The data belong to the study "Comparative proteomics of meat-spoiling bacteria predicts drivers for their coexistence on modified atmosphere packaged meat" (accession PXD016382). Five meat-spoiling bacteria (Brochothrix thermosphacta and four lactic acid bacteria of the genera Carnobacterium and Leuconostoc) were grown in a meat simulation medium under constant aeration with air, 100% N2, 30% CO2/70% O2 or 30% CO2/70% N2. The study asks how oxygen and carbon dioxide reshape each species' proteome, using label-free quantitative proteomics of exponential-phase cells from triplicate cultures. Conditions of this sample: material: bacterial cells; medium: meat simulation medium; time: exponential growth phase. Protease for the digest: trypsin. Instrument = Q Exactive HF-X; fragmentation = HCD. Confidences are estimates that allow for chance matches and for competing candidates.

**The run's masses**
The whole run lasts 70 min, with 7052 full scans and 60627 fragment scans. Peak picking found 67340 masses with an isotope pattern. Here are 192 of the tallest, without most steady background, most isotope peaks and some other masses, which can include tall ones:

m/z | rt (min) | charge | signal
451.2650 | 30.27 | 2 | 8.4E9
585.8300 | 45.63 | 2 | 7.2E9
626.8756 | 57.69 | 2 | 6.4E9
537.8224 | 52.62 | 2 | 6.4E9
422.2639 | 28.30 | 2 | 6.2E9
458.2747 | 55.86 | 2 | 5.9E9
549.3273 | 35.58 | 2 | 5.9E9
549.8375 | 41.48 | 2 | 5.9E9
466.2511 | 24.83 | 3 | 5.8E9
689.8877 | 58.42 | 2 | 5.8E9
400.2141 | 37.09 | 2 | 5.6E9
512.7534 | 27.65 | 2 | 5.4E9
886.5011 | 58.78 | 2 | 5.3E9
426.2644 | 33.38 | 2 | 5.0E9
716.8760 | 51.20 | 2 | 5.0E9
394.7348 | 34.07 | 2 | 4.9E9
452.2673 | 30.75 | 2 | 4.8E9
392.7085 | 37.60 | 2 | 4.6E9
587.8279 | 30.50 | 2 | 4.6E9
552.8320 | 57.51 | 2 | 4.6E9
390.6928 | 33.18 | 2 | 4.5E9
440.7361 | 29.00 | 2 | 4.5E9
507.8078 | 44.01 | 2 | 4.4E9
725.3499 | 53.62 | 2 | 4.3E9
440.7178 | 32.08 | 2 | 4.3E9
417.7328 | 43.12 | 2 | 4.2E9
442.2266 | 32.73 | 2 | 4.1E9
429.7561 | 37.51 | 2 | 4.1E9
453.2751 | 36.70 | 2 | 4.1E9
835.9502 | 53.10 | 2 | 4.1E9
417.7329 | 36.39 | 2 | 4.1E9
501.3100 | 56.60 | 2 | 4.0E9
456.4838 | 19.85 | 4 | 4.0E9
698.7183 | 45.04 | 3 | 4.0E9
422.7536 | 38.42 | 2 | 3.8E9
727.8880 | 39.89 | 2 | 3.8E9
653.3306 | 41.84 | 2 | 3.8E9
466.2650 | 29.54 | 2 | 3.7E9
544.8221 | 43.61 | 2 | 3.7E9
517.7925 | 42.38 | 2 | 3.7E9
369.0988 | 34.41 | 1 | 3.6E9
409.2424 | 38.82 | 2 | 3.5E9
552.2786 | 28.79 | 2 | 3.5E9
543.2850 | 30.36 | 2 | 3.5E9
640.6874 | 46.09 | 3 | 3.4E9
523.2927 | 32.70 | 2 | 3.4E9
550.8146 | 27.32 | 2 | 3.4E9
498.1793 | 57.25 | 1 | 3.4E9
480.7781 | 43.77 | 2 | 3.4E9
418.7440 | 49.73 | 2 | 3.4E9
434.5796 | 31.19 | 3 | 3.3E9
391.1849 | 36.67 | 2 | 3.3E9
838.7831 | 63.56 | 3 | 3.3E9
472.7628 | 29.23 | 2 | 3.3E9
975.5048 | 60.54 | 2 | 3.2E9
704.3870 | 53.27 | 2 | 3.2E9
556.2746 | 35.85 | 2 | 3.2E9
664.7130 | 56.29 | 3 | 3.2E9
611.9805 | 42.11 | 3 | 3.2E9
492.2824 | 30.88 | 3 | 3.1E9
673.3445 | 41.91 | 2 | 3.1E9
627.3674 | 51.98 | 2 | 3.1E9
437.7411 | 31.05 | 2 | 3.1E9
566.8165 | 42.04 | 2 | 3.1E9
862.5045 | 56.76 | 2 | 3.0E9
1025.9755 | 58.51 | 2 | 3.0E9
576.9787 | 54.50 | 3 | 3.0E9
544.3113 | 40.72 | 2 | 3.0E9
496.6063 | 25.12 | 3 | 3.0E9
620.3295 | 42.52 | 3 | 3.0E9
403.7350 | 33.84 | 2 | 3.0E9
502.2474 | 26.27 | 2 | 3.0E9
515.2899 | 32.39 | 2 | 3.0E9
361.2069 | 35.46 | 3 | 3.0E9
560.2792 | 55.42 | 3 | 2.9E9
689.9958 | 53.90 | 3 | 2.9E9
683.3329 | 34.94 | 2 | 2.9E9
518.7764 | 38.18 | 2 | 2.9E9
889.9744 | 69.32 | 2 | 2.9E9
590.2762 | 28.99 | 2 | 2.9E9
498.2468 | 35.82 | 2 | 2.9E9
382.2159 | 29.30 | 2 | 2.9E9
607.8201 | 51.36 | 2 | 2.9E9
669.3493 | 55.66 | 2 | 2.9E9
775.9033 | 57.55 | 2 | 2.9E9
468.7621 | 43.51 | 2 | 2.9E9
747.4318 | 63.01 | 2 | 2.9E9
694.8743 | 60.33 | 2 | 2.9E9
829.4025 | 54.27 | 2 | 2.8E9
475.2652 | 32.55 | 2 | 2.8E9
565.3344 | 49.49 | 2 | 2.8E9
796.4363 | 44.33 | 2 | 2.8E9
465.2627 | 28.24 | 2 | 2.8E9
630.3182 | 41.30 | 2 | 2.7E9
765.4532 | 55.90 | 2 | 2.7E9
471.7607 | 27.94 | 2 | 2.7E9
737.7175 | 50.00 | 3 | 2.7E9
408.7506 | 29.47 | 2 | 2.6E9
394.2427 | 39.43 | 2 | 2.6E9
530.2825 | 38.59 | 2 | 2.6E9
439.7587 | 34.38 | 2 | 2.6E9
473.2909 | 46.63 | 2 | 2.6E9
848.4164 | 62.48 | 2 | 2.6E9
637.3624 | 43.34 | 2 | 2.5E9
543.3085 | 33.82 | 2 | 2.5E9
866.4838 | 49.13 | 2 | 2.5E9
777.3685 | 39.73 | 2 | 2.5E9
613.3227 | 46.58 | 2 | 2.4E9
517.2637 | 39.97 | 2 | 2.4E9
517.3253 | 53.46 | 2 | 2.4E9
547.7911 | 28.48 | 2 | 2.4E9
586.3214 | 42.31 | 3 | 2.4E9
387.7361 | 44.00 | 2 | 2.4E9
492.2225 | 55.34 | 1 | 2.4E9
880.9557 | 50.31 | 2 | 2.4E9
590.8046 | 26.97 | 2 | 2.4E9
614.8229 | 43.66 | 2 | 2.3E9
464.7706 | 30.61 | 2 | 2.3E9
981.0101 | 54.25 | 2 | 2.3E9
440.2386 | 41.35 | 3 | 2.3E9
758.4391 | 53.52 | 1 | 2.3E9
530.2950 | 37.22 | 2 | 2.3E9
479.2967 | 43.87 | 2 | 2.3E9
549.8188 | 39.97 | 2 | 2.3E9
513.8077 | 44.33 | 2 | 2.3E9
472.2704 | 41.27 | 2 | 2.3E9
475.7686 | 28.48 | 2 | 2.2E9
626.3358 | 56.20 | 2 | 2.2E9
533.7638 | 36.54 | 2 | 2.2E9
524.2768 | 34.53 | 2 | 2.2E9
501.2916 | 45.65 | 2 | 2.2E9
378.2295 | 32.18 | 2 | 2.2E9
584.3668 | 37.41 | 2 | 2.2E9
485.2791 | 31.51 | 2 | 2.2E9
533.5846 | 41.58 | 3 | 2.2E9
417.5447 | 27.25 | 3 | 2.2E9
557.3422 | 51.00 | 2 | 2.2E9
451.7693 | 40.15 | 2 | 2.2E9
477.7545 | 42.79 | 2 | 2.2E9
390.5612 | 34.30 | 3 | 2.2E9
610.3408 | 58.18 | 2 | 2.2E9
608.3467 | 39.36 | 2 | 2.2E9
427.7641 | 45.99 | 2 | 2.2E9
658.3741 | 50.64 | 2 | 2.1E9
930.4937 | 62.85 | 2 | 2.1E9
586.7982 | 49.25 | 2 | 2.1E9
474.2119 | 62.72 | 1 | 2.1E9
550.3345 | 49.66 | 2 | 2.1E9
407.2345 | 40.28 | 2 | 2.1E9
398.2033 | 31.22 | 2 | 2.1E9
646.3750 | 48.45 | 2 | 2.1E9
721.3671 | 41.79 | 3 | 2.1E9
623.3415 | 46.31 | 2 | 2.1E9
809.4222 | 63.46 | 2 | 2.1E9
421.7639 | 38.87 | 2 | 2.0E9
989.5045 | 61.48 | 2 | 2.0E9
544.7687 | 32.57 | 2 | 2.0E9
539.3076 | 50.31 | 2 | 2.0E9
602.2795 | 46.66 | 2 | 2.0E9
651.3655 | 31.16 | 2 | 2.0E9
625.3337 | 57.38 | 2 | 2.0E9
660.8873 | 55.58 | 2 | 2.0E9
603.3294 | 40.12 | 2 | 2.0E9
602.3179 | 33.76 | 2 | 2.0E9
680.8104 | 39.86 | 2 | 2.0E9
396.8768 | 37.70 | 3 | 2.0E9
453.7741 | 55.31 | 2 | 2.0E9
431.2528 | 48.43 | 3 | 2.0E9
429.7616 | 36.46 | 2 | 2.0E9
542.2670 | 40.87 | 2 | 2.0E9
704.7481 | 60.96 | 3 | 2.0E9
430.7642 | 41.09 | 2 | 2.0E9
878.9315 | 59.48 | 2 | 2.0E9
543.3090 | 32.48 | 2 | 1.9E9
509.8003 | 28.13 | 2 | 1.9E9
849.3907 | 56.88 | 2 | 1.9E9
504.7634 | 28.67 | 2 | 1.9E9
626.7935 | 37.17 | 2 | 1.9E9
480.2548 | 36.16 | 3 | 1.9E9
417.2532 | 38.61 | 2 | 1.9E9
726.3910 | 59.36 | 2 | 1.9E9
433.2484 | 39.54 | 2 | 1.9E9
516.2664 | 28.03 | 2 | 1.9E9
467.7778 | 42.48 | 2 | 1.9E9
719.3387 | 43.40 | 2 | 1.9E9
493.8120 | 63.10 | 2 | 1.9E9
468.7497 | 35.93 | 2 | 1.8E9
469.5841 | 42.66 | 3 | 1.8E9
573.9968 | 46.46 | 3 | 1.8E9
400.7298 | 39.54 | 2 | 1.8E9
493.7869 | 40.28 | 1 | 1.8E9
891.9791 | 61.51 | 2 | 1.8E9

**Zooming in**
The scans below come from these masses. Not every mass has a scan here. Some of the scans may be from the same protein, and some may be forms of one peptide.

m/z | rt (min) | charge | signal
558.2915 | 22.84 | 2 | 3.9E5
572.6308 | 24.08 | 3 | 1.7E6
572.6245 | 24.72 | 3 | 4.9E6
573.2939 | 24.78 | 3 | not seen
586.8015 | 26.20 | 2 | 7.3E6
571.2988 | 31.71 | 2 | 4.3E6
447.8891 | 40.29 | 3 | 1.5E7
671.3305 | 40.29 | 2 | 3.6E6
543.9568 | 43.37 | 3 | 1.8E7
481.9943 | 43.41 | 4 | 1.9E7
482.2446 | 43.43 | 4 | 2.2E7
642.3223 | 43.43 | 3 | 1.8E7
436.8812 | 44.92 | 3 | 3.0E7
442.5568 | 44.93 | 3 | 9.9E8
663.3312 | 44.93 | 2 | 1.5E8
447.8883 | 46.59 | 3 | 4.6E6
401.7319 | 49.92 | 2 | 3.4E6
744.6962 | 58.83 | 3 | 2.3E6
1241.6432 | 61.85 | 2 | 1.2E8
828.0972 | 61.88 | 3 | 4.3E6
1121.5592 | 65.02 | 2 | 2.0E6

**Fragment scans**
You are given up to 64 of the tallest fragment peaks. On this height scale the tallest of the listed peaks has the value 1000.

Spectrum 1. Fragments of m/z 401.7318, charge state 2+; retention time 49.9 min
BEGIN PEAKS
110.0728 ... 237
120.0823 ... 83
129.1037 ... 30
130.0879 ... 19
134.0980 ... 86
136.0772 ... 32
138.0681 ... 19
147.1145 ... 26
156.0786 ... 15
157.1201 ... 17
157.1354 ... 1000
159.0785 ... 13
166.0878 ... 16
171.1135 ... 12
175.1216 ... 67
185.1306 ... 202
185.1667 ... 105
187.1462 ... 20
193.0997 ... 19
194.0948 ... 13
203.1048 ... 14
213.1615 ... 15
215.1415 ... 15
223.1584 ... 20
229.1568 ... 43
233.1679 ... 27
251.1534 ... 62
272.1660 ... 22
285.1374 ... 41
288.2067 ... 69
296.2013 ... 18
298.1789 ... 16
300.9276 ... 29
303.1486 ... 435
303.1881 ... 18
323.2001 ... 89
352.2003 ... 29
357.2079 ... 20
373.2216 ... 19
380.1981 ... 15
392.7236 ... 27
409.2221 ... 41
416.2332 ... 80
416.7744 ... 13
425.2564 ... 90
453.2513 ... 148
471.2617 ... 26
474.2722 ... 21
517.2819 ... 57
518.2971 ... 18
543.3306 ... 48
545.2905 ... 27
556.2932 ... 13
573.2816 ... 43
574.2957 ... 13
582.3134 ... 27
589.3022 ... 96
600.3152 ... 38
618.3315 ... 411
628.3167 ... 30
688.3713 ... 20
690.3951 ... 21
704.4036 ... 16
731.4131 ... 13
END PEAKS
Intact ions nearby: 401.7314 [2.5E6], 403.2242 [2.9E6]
Leading candidate: AITTLHF (99%)
From: 2,3-bisphosphoglycerate-dependent phosphoglycerate mutase (gpmA, A0AB35G0W1)
Peak assignments:
mz,ion
110.0728,Imm-H
120.0823,Imm-F
157.1354,a2
166.0878,y1
185.1306,b2
187.1462,int IT-CO
203.1048,int TT
215.1415,int IT
223.1584,int LH-CO
251.1534,int LH
285.1374,y2-H2O
303.1486,y2
352.2003,int TLH
357.2079,y6-H2O 2+
392.7236,prec-H2O 2+
416.2332,y3
453.2513,int TTLH
517.2819,y4
600.3152,y5-H2O
618.3315,y5
731.4131,y6

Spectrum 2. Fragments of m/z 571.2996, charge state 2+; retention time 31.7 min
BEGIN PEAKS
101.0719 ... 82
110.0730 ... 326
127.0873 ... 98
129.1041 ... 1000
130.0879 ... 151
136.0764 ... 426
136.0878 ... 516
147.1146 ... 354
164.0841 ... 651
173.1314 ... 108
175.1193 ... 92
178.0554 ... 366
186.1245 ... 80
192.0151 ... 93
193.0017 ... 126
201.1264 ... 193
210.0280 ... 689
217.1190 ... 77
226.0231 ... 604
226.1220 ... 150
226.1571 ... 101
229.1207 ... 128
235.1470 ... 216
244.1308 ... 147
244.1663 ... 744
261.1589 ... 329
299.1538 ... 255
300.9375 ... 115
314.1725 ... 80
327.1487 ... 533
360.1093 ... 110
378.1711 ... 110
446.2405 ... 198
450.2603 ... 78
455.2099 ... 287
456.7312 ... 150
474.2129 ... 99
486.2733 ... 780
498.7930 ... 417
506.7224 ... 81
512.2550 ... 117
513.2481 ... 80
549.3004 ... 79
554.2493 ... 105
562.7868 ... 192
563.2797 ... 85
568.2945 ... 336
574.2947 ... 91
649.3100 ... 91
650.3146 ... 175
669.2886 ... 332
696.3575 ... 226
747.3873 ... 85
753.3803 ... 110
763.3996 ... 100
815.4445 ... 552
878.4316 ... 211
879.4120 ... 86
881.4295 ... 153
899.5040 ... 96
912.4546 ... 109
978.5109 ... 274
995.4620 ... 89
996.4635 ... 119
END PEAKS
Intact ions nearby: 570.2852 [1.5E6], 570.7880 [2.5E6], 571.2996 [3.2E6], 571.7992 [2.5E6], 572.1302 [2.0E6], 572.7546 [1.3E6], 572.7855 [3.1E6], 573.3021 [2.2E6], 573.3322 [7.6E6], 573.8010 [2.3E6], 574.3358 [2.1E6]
Leading candidate: (+26)-HYGALQGQNK (70%)
From: 2,3-bisphosphoglycerate-dependent phosphoglycerate mutase (gpmA, A0AB35G0W1), if the peptide is right
Peak assignments:
mz,ion
101.0719,Imm-Q
110.0730,Imm-H
129.1041,y1-H2O
130.0879,y1-NH3
136.0764,Imm-Y
136.0878,a1
147.1146,y1
164.0841,b1
244.1308,y2-NH3
261.1589,y2
299.1538,a2
327.1487,b2
446.2405,y4
455.2099,b4
562.7868,prec-NH3 2+
568.2945,b5
574.2947,y5
696.3575,b6
753.3803,b7
815.4445,y8
881.4295,b8
978.5109,y9

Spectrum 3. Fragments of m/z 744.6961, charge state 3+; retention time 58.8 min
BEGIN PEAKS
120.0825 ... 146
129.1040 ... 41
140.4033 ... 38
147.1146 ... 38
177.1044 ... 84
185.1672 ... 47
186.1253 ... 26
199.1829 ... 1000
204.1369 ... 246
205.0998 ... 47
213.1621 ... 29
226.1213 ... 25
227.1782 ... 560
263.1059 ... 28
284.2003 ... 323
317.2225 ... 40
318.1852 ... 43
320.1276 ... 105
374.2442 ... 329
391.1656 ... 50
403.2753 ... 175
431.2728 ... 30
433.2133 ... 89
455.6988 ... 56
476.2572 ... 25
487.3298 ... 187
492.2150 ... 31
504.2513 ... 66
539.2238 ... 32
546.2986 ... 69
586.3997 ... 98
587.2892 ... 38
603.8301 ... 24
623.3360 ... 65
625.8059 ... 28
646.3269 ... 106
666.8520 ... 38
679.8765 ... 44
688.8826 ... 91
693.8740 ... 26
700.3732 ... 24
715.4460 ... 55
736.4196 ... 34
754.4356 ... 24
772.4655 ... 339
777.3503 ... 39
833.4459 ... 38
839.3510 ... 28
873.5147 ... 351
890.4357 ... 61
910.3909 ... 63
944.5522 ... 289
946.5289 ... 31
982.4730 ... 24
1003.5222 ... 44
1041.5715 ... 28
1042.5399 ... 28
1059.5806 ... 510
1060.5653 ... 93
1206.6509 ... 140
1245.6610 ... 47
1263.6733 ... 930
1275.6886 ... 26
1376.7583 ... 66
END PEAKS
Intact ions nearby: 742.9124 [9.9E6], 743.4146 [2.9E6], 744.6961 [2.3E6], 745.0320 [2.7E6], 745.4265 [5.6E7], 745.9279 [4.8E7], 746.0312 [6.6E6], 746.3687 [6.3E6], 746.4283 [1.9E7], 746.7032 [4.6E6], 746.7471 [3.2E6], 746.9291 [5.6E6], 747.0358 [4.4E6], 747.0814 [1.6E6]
Leading candidate: not identified

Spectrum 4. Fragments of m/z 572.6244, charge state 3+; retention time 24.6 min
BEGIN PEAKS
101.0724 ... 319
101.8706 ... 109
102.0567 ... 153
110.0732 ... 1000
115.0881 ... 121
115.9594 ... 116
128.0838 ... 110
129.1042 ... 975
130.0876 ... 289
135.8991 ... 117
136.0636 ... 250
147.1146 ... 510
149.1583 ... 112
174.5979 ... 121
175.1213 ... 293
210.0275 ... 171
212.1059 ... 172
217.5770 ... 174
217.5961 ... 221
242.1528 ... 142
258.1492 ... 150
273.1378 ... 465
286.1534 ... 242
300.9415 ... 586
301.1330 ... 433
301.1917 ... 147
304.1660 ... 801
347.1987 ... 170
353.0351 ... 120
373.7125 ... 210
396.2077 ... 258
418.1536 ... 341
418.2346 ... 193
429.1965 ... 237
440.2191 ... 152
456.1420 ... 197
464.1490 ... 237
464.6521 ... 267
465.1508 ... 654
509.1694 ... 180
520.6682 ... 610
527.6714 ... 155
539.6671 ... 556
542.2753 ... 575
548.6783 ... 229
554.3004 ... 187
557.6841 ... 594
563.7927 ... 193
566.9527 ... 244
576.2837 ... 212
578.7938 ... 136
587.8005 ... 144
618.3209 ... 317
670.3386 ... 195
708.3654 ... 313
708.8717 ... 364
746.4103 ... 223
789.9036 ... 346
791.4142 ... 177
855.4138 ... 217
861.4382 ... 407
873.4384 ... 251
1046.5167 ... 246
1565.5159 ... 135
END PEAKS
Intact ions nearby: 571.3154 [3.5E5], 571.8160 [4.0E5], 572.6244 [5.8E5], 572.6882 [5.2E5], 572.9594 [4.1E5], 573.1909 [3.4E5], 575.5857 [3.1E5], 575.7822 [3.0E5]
Leading candidate: HYGALQGQN(deam)KAEAAEK (99%)
From: 2,3-bisphosphoglycerate-dependent phosphoglycerate mutase (gpmA, A0AB35G0W1)
Peak assignments:
mz,ion
101.0724,Imm-Q
102.0567,Imm-E
110.0732,Imm-H
129.1042,y1-H2O
130.0876,y1-NH3
147.1146,y1
242.1528,int GAL
258.1492,y2-H2O
273.1378,a2
301.1330,b2
347.1987,y3
373.7125,y7 2+
418.2346,y4
429.1965,b4
542.2753,b5
566.9527,prec-NH3 3+
576.2837,b11-H2O 2+
578.7938,y11-H2O 2+
587.8005,y11 2+
618.3209,y6
670.3386,b6
708.3654,y14 2+
708.8717,y14 2+ isotope
746.4103,y7
789.9036,y15 2+
855.4138,b8
861.4382,y8
1046.5167,y10

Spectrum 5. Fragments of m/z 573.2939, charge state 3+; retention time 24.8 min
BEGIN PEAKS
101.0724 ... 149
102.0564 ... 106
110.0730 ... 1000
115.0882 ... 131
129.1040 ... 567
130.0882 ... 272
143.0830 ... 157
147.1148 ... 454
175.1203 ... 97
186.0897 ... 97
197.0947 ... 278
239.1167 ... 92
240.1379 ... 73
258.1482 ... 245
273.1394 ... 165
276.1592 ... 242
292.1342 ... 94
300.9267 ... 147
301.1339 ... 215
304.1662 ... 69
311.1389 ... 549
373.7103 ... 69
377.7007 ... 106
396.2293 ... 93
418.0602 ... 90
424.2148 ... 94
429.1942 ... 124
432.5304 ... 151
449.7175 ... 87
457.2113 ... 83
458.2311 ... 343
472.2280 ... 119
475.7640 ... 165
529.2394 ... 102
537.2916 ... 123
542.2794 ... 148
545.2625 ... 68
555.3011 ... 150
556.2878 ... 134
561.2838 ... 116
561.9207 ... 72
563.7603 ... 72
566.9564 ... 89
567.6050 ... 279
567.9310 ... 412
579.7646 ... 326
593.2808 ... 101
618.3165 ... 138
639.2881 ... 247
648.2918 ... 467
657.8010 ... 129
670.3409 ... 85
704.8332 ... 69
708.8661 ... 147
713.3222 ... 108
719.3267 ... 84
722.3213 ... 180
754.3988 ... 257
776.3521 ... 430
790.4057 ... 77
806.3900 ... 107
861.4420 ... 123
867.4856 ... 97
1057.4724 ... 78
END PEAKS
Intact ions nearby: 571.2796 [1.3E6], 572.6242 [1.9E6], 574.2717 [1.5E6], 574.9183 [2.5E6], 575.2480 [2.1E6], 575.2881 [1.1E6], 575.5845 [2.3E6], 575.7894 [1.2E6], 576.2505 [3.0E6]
Leading candidate: HYGALQGQN(deam)KAEAAEK isolated at M+2 (90%)
From: 2,3-bisphosphoglycerate-dependent phosphoglycerate mutase (gpmA, A0AB35G0W1)
Peak assignments:
mz,ion
101.0724,Imm-Q
102.0564,Imm-E
110.0730,Imm-H
129.1040,y1-H2O
130.0882,y1-NH3
147.1148,y1
258.1482,y2-H2O
273.1394,a2
276.1592,y2
292.1342,int YGA
301.1339,b2
373.7103,y7 2+
429.1942,b4
542.2794,b5
618.3165,y6
670.3409,b6
861.4420,y8

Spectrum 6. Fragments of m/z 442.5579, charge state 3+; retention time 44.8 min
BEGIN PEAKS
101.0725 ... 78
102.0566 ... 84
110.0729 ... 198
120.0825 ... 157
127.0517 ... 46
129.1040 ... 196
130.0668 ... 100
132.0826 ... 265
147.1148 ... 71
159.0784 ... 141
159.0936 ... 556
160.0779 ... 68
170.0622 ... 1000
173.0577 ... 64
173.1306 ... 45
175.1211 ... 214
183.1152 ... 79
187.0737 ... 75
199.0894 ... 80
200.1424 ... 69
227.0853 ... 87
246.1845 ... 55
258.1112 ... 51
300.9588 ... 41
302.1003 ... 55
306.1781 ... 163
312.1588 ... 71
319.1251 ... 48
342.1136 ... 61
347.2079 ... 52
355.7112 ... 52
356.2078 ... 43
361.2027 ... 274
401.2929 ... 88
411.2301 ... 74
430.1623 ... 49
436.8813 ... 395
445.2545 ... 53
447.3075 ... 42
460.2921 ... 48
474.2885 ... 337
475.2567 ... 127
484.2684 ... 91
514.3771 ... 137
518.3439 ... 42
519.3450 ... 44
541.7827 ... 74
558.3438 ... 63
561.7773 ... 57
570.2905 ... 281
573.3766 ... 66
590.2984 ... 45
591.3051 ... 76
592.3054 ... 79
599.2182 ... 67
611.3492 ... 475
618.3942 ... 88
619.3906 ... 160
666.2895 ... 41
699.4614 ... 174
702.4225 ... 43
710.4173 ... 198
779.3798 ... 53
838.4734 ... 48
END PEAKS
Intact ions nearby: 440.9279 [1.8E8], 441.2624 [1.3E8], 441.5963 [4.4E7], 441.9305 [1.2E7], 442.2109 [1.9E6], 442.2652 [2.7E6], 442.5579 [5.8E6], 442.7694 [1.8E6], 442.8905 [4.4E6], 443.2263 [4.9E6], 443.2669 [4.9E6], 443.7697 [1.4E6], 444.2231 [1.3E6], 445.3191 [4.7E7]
Leading candidate: WGDEQVHIWR (99%)
From: 2,3-bisphosphoglycerate-dependent phosphoglycerate mutase (gpmA, A0AB35G0W1)
Peak assignments:
mz,ion
101.0725,Imm-Q
102.0566,Imm-E
110.0729,Imm-H
159.0936,Imm-W
173.0577,int GD
175.1211,y1
258.1112,int EQ
302.1003,int GDE
306.1781,y4 2+
355.7112,y5 2+
361.2027,y2
411.2301,y6-NH3 2+
430.1623,int GDEQ
436.8813,prec-NH3 3+
474.2885,y3
475.2567,y7-H2O 2+
484.2684,y7 2+
541.7827,y8 2+
561.7773,y9-NH3 2+
570.2905,y9 2+
599.2182,b5-NH3
611.3492,y4
710.4173,y5
838.4734,y6

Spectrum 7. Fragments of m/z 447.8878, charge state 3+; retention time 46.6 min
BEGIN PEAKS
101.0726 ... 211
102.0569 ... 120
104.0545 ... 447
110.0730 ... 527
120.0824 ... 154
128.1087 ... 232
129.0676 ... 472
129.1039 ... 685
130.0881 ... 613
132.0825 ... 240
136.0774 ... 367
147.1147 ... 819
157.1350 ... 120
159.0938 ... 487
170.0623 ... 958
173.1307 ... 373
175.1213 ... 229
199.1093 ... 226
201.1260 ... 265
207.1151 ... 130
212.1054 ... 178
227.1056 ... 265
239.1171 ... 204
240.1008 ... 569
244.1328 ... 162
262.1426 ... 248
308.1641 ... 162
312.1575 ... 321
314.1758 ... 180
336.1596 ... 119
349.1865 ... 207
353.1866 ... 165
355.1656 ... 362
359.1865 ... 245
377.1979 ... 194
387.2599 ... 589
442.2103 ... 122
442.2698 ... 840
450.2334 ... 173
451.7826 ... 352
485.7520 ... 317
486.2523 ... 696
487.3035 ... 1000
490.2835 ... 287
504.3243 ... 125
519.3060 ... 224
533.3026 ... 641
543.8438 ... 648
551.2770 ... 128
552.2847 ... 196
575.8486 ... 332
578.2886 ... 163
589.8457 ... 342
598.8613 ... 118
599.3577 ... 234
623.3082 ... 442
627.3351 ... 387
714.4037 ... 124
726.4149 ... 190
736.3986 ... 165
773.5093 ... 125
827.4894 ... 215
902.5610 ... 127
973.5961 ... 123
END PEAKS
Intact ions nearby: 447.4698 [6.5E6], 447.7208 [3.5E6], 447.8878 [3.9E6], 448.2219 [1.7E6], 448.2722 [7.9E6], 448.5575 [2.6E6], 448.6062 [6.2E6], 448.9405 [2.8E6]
Leading candidate: WGDEQVHIW(ox)R (40%)
From: 2,3-bisphosphoglycerate-dependent phosphoglycerate mutase (gpmA, A0AB35G0W1), if the peptide is right
Peak assignments:
mz,ion
101.0726,Imm-Q
102.0569,Imm-E
110.0730,Imm-H
159.0938,Imm-W
175.1213,y1
314.1758,y4 2+
359.1865,y2-H2O
377.1979,y2
442.2103,prec-NH3 3+
490.2835,y3
578.2886,y9 2+
726.4149,y5

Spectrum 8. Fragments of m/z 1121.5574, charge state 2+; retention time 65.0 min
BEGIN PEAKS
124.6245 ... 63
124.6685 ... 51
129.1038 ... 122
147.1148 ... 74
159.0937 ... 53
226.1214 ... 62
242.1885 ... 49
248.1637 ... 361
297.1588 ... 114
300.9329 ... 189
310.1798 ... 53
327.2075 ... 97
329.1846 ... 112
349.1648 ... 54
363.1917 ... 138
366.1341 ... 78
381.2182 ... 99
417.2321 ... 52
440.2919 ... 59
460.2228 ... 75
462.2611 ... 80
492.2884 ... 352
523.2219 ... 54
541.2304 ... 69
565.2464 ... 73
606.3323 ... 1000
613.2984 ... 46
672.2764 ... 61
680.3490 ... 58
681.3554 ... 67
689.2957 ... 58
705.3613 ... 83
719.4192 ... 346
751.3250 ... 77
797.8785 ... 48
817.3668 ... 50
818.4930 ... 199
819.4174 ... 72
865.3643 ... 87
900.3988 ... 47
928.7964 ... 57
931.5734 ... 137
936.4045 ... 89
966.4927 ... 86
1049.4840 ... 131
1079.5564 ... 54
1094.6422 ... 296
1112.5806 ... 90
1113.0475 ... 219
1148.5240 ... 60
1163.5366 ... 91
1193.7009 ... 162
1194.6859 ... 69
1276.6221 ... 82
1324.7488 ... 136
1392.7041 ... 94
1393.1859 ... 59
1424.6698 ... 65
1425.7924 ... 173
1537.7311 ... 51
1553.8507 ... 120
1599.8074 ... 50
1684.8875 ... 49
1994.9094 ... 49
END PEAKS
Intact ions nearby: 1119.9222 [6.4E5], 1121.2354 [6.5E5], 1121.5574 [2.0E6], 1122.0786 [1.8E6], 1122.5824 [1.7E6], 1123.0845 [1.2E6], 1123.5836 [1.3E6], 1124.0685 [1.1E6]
Leading candidate: (+26)-HGQSEWNALNLFNGWVDTK (50%)
From: 2,3-bisphosphoglycerate-dependent phosphoglycerate mutase (gpmA, A0AB35G0W1), if the peptide is right
Peak assignments:
mz,ion
129.1038,y1-H2O
147.1148,y1
159.0937,Imm-W
248.1637,y2
349.1648,b3
363.1917,y3
462.2611,y4
565.2464,b5
705.3613,y6
751.3250,b6
797.8785,b14 2+
819.4174,y7
865.3643,b7
936.4045,b8
966.4927,y8
1049.4840,b9
1079.5564,y9
1113.0475,prec-NH3 2+
1163.5366,b10
1276.6221,b11
1537.7311,b13
1994.9094,b17

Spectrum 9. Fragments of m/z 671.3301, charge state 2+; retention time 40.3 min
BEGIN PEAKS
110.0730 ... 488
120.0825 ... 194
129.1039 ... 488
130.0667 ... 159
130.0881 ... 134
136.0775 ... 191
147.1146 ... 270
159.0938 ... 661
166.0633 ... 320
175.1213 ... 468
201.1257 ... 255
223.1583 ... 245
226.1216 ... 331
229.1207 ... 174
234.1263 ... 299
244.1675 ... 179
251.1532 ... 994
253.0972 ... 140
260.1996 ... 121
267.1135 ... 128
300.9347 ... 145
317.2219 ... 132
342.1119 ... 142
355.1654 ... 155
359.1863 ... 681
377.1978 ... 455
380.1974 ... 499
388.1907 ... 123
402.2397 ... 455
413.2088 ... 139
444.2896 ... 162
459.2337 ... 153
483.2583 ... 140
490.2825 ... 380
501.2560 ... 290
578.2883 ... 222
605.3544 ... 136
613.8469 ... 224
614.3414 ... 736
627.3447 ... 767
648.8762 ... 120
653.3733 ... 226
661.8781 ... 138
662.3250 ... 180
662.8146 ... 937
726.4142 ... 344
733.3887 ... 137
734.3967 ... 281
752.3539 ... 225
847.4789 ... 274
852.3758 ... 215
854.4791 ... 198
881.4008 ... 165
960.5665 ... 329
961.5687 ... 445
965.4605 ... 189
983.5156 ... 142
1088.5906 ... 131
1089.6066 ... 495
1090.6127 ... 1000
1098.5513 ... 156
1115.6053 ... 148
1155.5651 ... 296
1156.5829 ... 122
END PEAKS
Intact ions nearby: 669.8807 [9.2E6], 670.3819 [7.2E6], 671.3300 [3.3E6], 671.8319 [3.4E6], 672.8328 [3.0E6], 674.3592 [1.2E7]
Against scan 6, the neutral mass is about 15.99 Da heavier. Recurring here: that scan's y1. Moved by the same mass: that scan's y2 to 377.1978, y3 to 490.2825, y4 to 627.3447, y5 to 726.4142, y6 to 854.4791.
Leading candidate: WGDEQVHIW(ox)R (90%)
From: 2,3-bisphosphoglycerate-dependent phosphoglycerate mutase (gpmA, A0AB35G0W1)
Peak assignments:
mz,ion
110.0730,Imm-H
159.0938,Imm-W
175.1213,y1
359.1863,y2-H2O
377.1978,y2
483.2583,y7-H2O 2+
490.2825,y3
578.2883,y9 2+
627.3447,y4
662.3250,prec-H2O 2+
662.8146,prec-NH3 2+
726.4142,y5
852.3758,b7
854.4791,y6
965.4605,b8
983.5156,y7
1098.5513,y8
1155.5651,y9

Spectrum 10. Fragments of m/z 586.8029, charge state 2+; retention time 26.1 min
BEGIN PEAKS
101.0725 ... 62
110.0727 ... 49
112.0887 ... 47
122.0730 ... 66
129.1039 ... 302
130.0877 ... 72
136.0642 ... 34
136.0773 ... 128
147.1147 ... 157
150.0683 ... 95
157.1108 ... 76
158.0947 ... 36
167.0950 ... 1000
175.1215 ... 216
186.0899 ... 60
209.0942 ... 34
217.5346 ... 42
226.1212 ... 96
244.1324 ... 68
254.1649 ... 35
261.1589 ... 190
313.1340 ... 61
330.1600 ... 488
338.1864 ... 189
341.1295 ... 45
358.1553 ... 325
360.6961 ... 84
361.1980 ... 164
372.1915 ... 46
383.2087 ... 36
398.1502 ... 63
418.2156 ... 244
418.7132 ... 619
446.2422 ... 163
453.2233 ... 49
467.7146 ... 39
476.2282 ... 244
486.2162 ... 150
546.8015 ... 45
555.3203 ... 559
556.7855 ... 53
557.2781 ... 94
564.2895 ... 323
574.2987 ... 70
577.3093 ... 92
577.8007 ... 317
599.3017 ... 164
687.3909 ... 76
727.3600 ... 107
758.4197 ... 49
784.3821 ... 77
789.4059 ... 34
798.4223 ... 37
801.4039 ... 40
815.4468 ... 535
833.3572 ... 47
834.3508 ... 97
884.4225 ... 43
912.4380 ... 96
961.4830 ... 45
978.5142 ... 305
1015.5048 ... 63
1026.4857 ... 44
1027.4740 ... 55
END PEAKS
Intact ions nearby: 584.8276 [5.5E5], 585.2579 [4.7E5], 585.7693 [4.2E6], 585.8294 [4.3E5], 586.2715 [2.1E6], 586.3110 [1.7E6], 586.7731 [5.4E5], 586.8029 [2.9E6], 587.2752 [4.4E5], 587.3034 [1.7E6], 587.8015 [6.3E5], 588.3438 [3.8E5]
Leading candidate: H(cam)YGALQGQNK (75%); (cam)-HYGALQGQNK (15%)
From: 2,3-bisphosphoglycerate-dependent phosphoglycerate mutase (gpmA, A0AB35G0W1)
Peak assignments under the best match:
mz,ion
101.0725,Imm-Q
110.0727,Imm-H
129.1039,y1-H2O
130.0877,y1-NH3
136.0773,Imm-Y
147.1147,y1
158.0947,int QG-CO
167.0950,a1
186.0899,int QG
244.1324,y2-NH3
261.1589,y2
330.1600,a2
358.1553,b2
372.1915,y3-NH3
446.2422,y4
486.2162,b4
557.2781,y5-NH3
574.2987,y5
577.8007,prec-H2O 2+
599.3017,b5
687.3909,y6
727.3600,b6
758.4197,y7
784.3821,b7
798.4223,y8-NH3
815.4468,y8
912.4380,b8
961.4830,y9-NH3
978.5142,y9
1026.4857,b9

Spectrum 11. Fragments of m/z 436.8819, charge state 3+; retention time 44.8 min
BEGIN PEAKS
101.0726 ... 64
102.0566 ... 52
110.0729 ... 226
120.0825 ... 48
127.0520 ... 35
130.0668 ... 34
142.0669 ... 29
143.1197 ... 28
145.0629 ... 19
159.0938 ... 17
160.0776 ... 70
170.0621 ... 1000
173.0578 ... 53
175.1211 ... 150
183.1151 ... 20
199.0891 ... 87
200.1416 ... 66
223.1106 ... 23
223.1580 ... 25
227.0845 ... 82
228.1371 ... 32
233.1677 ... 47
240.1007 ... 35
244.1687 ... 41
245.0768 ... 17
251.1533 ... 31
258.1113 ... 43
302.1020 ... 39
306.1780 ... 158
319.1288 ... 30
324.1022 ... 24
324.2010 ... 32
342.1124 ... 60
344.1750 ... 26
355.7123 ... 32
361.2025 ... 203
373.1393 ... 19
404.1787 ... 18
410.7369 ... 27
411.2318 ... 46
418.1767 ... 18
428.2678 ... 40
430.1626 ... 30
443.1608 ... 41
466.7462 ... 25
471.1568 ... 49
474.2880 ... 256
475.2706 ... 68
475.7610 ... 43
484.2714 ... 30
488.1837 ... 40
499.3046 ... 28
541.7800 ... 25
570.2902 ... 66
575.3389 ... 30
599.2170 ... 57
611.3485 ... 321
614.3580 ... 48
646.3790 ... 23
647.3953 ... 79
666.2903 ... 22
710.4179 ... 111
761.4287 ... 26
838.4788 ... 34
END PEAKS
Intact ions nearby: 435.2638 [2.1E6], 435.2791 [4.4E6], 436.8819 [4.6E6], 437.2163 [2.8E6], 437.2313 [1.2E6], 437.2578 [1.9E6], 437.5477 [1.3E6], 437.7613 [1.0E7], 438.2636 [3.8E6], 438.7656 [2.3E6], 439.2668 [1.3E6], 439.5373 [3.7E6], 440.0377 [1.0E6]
Leading candidate: unknown

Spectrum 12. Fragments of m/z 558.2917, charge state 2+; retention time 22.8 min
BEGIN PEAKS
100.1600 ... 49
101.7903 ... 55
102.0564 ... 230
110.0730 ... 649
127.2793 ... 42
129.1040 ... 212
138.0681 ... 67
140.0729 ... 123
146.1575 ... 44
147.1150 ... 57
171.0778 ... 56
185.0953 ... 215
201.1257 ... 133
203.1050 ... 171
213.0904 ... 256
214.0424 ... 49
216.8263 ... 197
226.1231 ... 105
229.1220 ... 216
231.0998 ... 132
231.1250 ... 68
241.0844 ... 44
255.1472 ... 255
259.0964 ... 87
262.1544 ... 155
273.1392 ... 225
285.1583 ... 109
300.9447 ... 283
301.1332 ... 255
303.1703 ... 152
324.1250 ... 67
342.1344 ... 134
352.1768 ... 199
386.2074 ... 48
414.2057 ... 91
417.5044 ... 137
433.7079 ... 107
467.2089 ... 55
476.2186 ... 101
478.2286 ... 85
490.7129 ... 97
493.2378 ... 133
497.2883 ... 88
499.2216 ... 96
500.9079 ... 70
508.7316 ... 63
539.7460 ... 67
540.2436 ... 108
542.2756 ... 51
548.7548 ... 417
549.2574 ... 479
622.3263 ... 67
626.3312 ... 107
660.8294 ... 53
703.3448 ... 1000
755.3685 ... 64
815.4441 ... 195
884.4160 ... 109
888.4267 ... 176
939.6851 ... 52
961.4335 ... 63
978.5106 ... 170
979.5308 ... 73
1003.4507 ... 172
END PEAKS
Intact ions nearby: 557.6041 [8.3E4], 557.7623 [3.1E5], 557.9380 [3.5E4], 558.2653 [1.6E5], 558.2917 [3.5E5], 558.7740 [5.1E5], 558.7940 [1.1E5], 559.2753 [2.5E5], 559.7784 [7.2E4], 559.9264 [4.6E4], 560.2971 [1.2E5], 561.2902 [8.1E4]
Relative to scan 4, this peptide measures about 600.28 Da lighter. Shared peaks include that scan's b2, b5 and y1.
Leading candidate: HYGALQGQNK (70%)
From: 2,3-bisphosphoglycerate-dependent phosphoglycerate mutase (gpmA, A0AB35G0W1), if the peptide is right
Peak assignments:
mz,ion
110.0730,Imm-H
129.1040,y1-H2O
147.1150,y1
273.1392,a2
301.1332,b2
542.2756,b5
815.4441,y8
978.5106,y9

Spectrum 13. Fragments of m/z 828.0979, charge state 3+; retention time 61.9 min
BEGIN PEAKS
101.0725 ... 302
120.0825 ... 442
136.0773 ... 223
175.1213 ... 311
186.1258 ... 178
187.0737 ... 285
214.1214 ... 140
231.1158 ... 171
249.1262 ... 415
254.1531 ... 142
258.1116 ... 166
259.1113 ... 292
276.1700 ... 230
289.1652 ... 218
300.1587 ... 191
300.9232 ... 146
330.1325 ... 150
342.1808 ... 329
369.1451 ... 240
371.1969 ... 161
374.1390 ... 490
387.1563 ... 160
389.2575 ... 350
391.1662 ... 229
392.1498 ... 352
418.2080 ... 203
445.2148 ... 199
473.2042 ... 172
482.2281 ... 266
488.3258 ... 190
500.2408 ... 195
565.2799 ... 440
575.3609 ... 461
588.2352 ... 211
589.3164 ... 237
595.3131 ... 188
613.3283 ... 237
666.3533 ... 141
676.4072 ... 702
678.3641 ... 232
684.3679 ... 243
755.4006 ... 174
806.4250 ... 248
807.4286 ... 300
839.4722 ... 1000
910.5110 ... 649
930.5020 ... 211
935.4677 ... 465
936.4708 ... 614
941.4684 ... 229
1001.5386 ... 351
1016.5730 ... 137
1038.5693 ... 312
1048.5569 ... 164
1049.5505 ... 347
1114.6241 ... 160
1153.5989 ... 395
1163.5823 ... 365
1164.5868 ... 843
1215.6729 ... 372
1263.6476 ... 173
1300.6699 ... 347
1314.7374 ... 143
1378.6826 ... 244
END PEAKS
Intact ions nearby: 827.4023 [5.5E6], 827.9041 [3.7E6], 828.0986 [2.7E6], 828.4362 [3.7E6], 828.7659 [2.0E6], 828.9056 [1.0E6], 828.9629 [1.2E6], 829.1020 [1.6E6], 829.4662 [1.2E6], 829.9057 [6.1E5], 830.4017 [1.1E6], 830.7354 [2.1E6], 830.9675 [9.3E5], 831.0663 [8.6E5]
Leading candidate: EAGELLAAEGIQFDQAYTSVLTR (99%)
From: 2,3-bisphosphoglycerate-dependent phosphoglycerate mutase (gpmA, A0AB35G0W1)
Peak assignments:
mz,ion
101.0725,Imm-Q
120.0825,Imm-F
136.0773,Imm-Y
175.1213,y1
186.1258,y3-H2O 2+
187.0737,int GE
258.1116,b3
276.1700,y2
300.1587,int GEL
369.1451,b4-H2O
371.1969,int AGEL
387.1563,b4
389.2575,y3
391.1662,int QFD
482.2281,b5-H2O
488.3258,y4
500.2408,b5
575.3609,y5
595.3131,b6-H2O
613.3283,b6
666.3533,b7-H2O
676.4072,y6
684.3679,b7
755.4006,b8
839.4722,y7
910.5110,y8
941.4684,b10
1038.5693,y9
1153.5989,y10
1300.6699,y11
Probable co-eluting peptide: EFDVDIEQIFENR, 2+, precursor 827.40. Ions: y2 289.1652, b3 392.1498, y3 418.2080, y4 565.2799, y5 678.3641, y6 806.4250, y7 935.4677, y8 1048.5569, y9 1163.5823

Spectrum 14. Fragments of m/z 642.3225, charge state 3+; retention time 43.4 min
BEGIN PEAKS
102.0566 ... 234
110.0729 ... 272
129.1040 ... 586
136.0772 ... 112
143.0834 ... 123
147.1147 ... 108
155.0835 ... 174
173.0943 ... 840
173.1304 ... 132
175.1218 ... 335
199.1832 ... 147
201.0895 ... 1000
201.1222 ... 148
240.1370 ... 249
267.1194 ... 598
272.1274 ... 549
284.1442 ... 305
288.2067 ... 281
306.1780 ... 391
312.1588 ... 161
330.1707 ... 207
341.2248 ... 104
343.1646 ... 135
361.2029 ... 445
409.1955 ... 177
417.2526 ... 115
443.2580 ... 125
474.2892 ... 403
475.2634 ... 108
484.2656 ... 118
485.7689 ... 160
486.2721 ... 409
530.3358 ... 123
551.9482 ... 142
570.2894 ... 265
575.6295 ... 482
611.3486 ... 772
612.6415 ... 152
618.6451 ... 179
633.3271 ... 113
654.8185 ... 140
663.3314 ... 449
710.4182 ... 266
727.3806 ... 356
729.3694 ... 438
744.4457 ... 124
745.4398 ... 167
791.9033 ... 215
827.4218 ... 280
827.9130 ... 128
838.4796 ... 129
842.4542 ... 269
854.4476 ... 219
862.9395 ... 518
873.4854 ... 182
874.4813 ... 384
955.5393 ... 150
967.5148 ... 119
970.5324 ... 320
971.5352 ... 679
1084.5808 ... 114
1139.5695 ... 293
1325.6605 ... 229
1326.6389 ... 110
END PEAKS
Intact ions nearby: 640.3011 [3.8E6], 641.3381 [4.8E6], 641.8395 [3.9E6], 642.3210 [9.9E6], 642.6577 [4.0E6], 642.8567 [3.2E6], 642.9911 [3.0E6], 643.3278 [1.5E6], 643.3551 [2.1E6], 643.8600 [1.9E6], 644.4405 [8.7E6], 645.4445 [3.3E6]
Against scan 6, the neutral mass is about 599.29 Da heavier. Shared peaks include scan 6's y2, y3, y4, y4 2+, y5, y6, y7 2+ and y9 2+.
Leading candidate: AEAAEKWGDEQVHIWR (99%)
From: 2,3-bisphosphoglycerate-dependent phosphoglycerate mutase (gpmA, A0AB35G0W1)
Peak assignments:
mz,ion
102.0566,Imm-E
110.0729,Imm-H
143.0834,int AA
173.0943,a2
175.1218,y1
201.0895,b2
272.1274,b3
306.1780,y4 2+
343.1646,b4
361.2029,y2
474.2892,y3
475.2634,y7-H2O 2+
484.2656,y7 2+
551.9482,y13 3+
570.2894,y9 2+
575.6295,y14 3+
611.3486,y4
618.6451,y15 3+
654.8185,y10-NH3 2+
663.3314,y10 2+
710.4182,y5
727.3806,y11 2+
791.9033,y12 2+
827.4218,y13 2+
838.4796,y6
862.9395,y14 2+
967.5148,y7
1139.5695,y9
1325.6605,y10

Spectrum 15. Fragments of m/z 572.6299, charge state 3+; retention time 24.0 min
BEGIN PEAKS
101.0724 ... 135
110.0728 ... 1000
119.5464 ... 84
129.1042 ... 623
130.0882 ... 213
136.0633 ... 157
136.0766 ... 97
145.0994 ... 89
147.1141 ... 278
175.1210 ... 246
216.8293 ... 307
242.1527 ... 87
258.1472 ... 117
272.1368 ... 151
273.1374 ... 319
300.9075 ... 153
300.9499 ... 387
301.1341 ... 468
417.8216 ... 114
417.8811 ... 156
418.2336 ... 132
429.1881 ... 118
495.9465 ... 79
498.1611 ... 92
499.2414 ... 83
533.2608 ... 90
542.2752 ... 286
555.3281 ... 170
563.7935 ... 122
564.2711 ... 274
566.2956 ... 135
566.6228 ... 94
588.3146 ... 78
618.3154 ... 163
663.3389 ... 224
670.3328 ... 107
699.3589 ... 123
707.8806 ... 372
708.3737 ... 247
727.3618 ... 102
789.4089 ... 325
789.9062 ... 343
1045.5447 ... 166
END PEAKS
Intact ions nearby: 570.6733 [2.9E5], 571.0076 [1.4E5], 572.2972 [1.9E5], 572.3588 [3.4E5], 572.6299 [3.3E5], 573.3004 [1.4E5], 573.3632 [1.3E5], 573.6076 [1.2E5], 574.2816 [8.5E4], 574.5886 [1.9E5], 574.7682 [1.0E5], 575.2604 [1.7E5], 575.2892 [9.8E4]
Leading candidate: HYGALQGQNKAEAAEK isolated at M+1 (99%)
From: 2,3-bisphosphoglycerate-dependent phosphoglycerate mutase (gpmA, A0AB35G0W1)
Peak assignments:
mz,ion
101.0724,Imm-Q
110.0728,Imm-H
129.1042,y1-H2O
130.0882,y1-NH3
136.0766,Imm-Y
147.1141,y1
242.1527,int LQ
258.1472,y2-H2O
273.1374,a2
301.1341,b2
418.2336,y4
429.1881,b4
542.2752,b5
566.2956,prec-H2O 3+
566.6228,prec-NH3 3+
618.3154,y6
670.3328,b6
699.3589,y14-NH3 2+
707.8806,y14 2+
727.3618,b7
789.4089,y15 2+
789.9062,y15 2+ isotope
1045.5447,y10

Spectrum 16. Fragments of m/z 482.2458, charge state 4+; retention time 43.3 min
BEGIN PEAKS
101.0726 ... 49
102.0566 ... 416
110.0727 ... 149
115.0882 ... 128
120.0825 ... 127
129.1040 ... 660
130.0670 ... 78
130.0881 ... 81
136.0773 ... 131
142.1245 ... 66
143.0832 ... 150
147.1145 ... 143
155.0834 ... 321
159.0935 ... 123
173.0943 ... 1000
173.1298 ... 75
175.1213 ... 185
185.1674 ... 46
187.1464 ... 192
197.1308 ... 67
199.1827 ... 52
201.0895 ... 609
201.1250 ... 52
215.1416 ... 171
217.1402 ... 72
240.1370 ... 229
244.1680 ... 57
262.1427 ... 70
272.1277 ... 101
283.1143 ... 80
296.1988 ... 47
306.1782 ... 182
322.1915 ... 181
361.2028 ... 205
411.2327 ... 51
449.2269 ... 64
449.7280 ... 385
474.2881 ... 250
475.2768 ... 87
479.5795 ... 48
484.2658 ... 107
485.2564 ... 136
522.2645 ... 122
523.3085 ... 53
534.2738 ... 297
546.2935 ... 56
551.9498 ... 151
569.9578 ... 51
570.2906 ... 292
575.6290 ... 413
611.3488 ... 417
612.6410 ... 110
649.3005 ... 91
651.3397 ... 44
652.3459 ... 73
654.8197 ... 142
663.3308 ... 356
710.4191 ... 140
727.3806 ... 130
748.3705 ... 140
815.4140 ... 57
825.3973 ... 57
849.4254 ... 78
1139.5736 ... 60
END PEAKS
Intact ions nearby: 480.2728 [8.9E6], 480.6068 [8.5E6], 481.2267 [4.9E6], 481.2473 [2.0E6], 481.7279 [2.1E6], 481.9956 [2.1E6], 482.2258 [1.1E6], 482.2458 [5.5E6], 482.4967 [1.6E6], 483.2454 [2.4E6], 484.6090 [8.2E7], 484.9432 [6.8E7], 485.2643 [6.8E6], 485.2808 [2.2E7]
Leading candidate: AEAAEKWGDEQVHIWR isolated at M+1 (99%)
From: 2,3-bisphosphoglycerate-dependent phosphoglycerate mutase (gpmA, A0AB35G0W1)
Peak assignments:
mz,ion
101.0726,Imm-Q
102.0566,Imm-E
110.0727,Imm-H
115.0882,int AA-CO
143.0832,int AA
159.0935,Imm-W
173.0943,a2
175.1213,y1
201.0895,b2
272.1277,b3
306.1782,y4 2+
361.2028,y2
411.2327,y6-NH3 2+
474.2881,y3
484.2658,y7 2+
485.2564,y11 3+
551.9498,y13 3+
570.2906,y9 2+
575.6290,y14 3+
611.3488,y4
649.3005,b12-NH3 2+
654.8197,y10-NH3 2+
663.3308,y10 2+
710.4191,y5
727.3806,y11 2+
825.3973,b8-H2O
1139.5736,y9

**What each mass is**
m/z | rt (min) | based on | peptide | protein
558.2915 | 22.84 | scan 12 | HYGALQGQNK (uncertain) | gpmA, if the peptide is right
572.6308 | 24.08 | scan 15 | HYGALQGQNKAEAAEK isolated at M+1 | gpmA
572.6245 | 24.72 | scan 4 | HYGALQGQN(deam)KAEAAEK | gpmA
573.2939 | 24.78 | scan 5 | HYGALQGQN(deam)KAEAAEK isolated at M+2 | gpmA
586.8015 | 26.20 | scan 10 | H(cam)YGALQGQNK (site uncertain) | gpmA
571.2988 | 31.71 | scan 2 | (+26)-HYGALQGQNK (uncertain) | gpmA, if the peptide is right
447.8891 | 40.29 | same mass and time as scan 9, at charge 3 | WGDEQVHIW(ox)R | gpmA
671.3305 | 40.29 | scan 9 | WGDEQVHIW(ox)R | gpmA
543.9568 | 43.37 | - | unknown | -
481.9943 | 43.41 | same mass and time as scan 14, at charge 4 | AEAAEKWGDEQVHIWR | gpmA
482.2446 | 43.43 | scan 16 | AEAAEKWGDEQVHIWR isolated at M+1 | gpmA
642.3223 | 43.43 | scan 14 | AEAAEKWGDEQVHIWR | gpmA
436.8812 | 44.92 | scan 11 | unknown | -
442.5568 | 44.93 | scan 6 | WGDEQVHIWR | gpmA
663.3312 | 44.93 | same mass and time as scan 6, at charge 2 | WGDEQVHIWR | gpmA
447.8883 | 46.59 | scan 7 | WGDEQVHIW(ox)R (only a guess) | gpmA, if the peptide is right
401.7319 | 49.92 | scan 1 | AITTLHF | gpmA
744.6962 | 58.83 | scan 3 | unknown | -
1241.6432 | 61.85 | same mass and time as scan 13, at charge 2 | EAGELLAAEGIQFDQAYTSVLTR | gpmA
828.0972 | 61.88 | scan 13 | EAGELLAAEGIQFDQAYTSVLTR | gpmA
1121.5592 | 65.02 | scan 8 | (+26)-HGQSEWNALNLFNGWVDTK (only a guess) | gpmA, if the peptide is right

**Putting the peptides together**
- Scans 1, 4, 5, 6, 9, 10, 13, 14, 15 and 16: 6 peptides of 2,3-bisphosphoglycerate-dependent phosphoglycerate mutase (gpmA, A0AB35G0W1). These scans cover residues 38-67 and 89-114 of its 237 residues. Scans 2, 7, 8 and 12 may belong here too.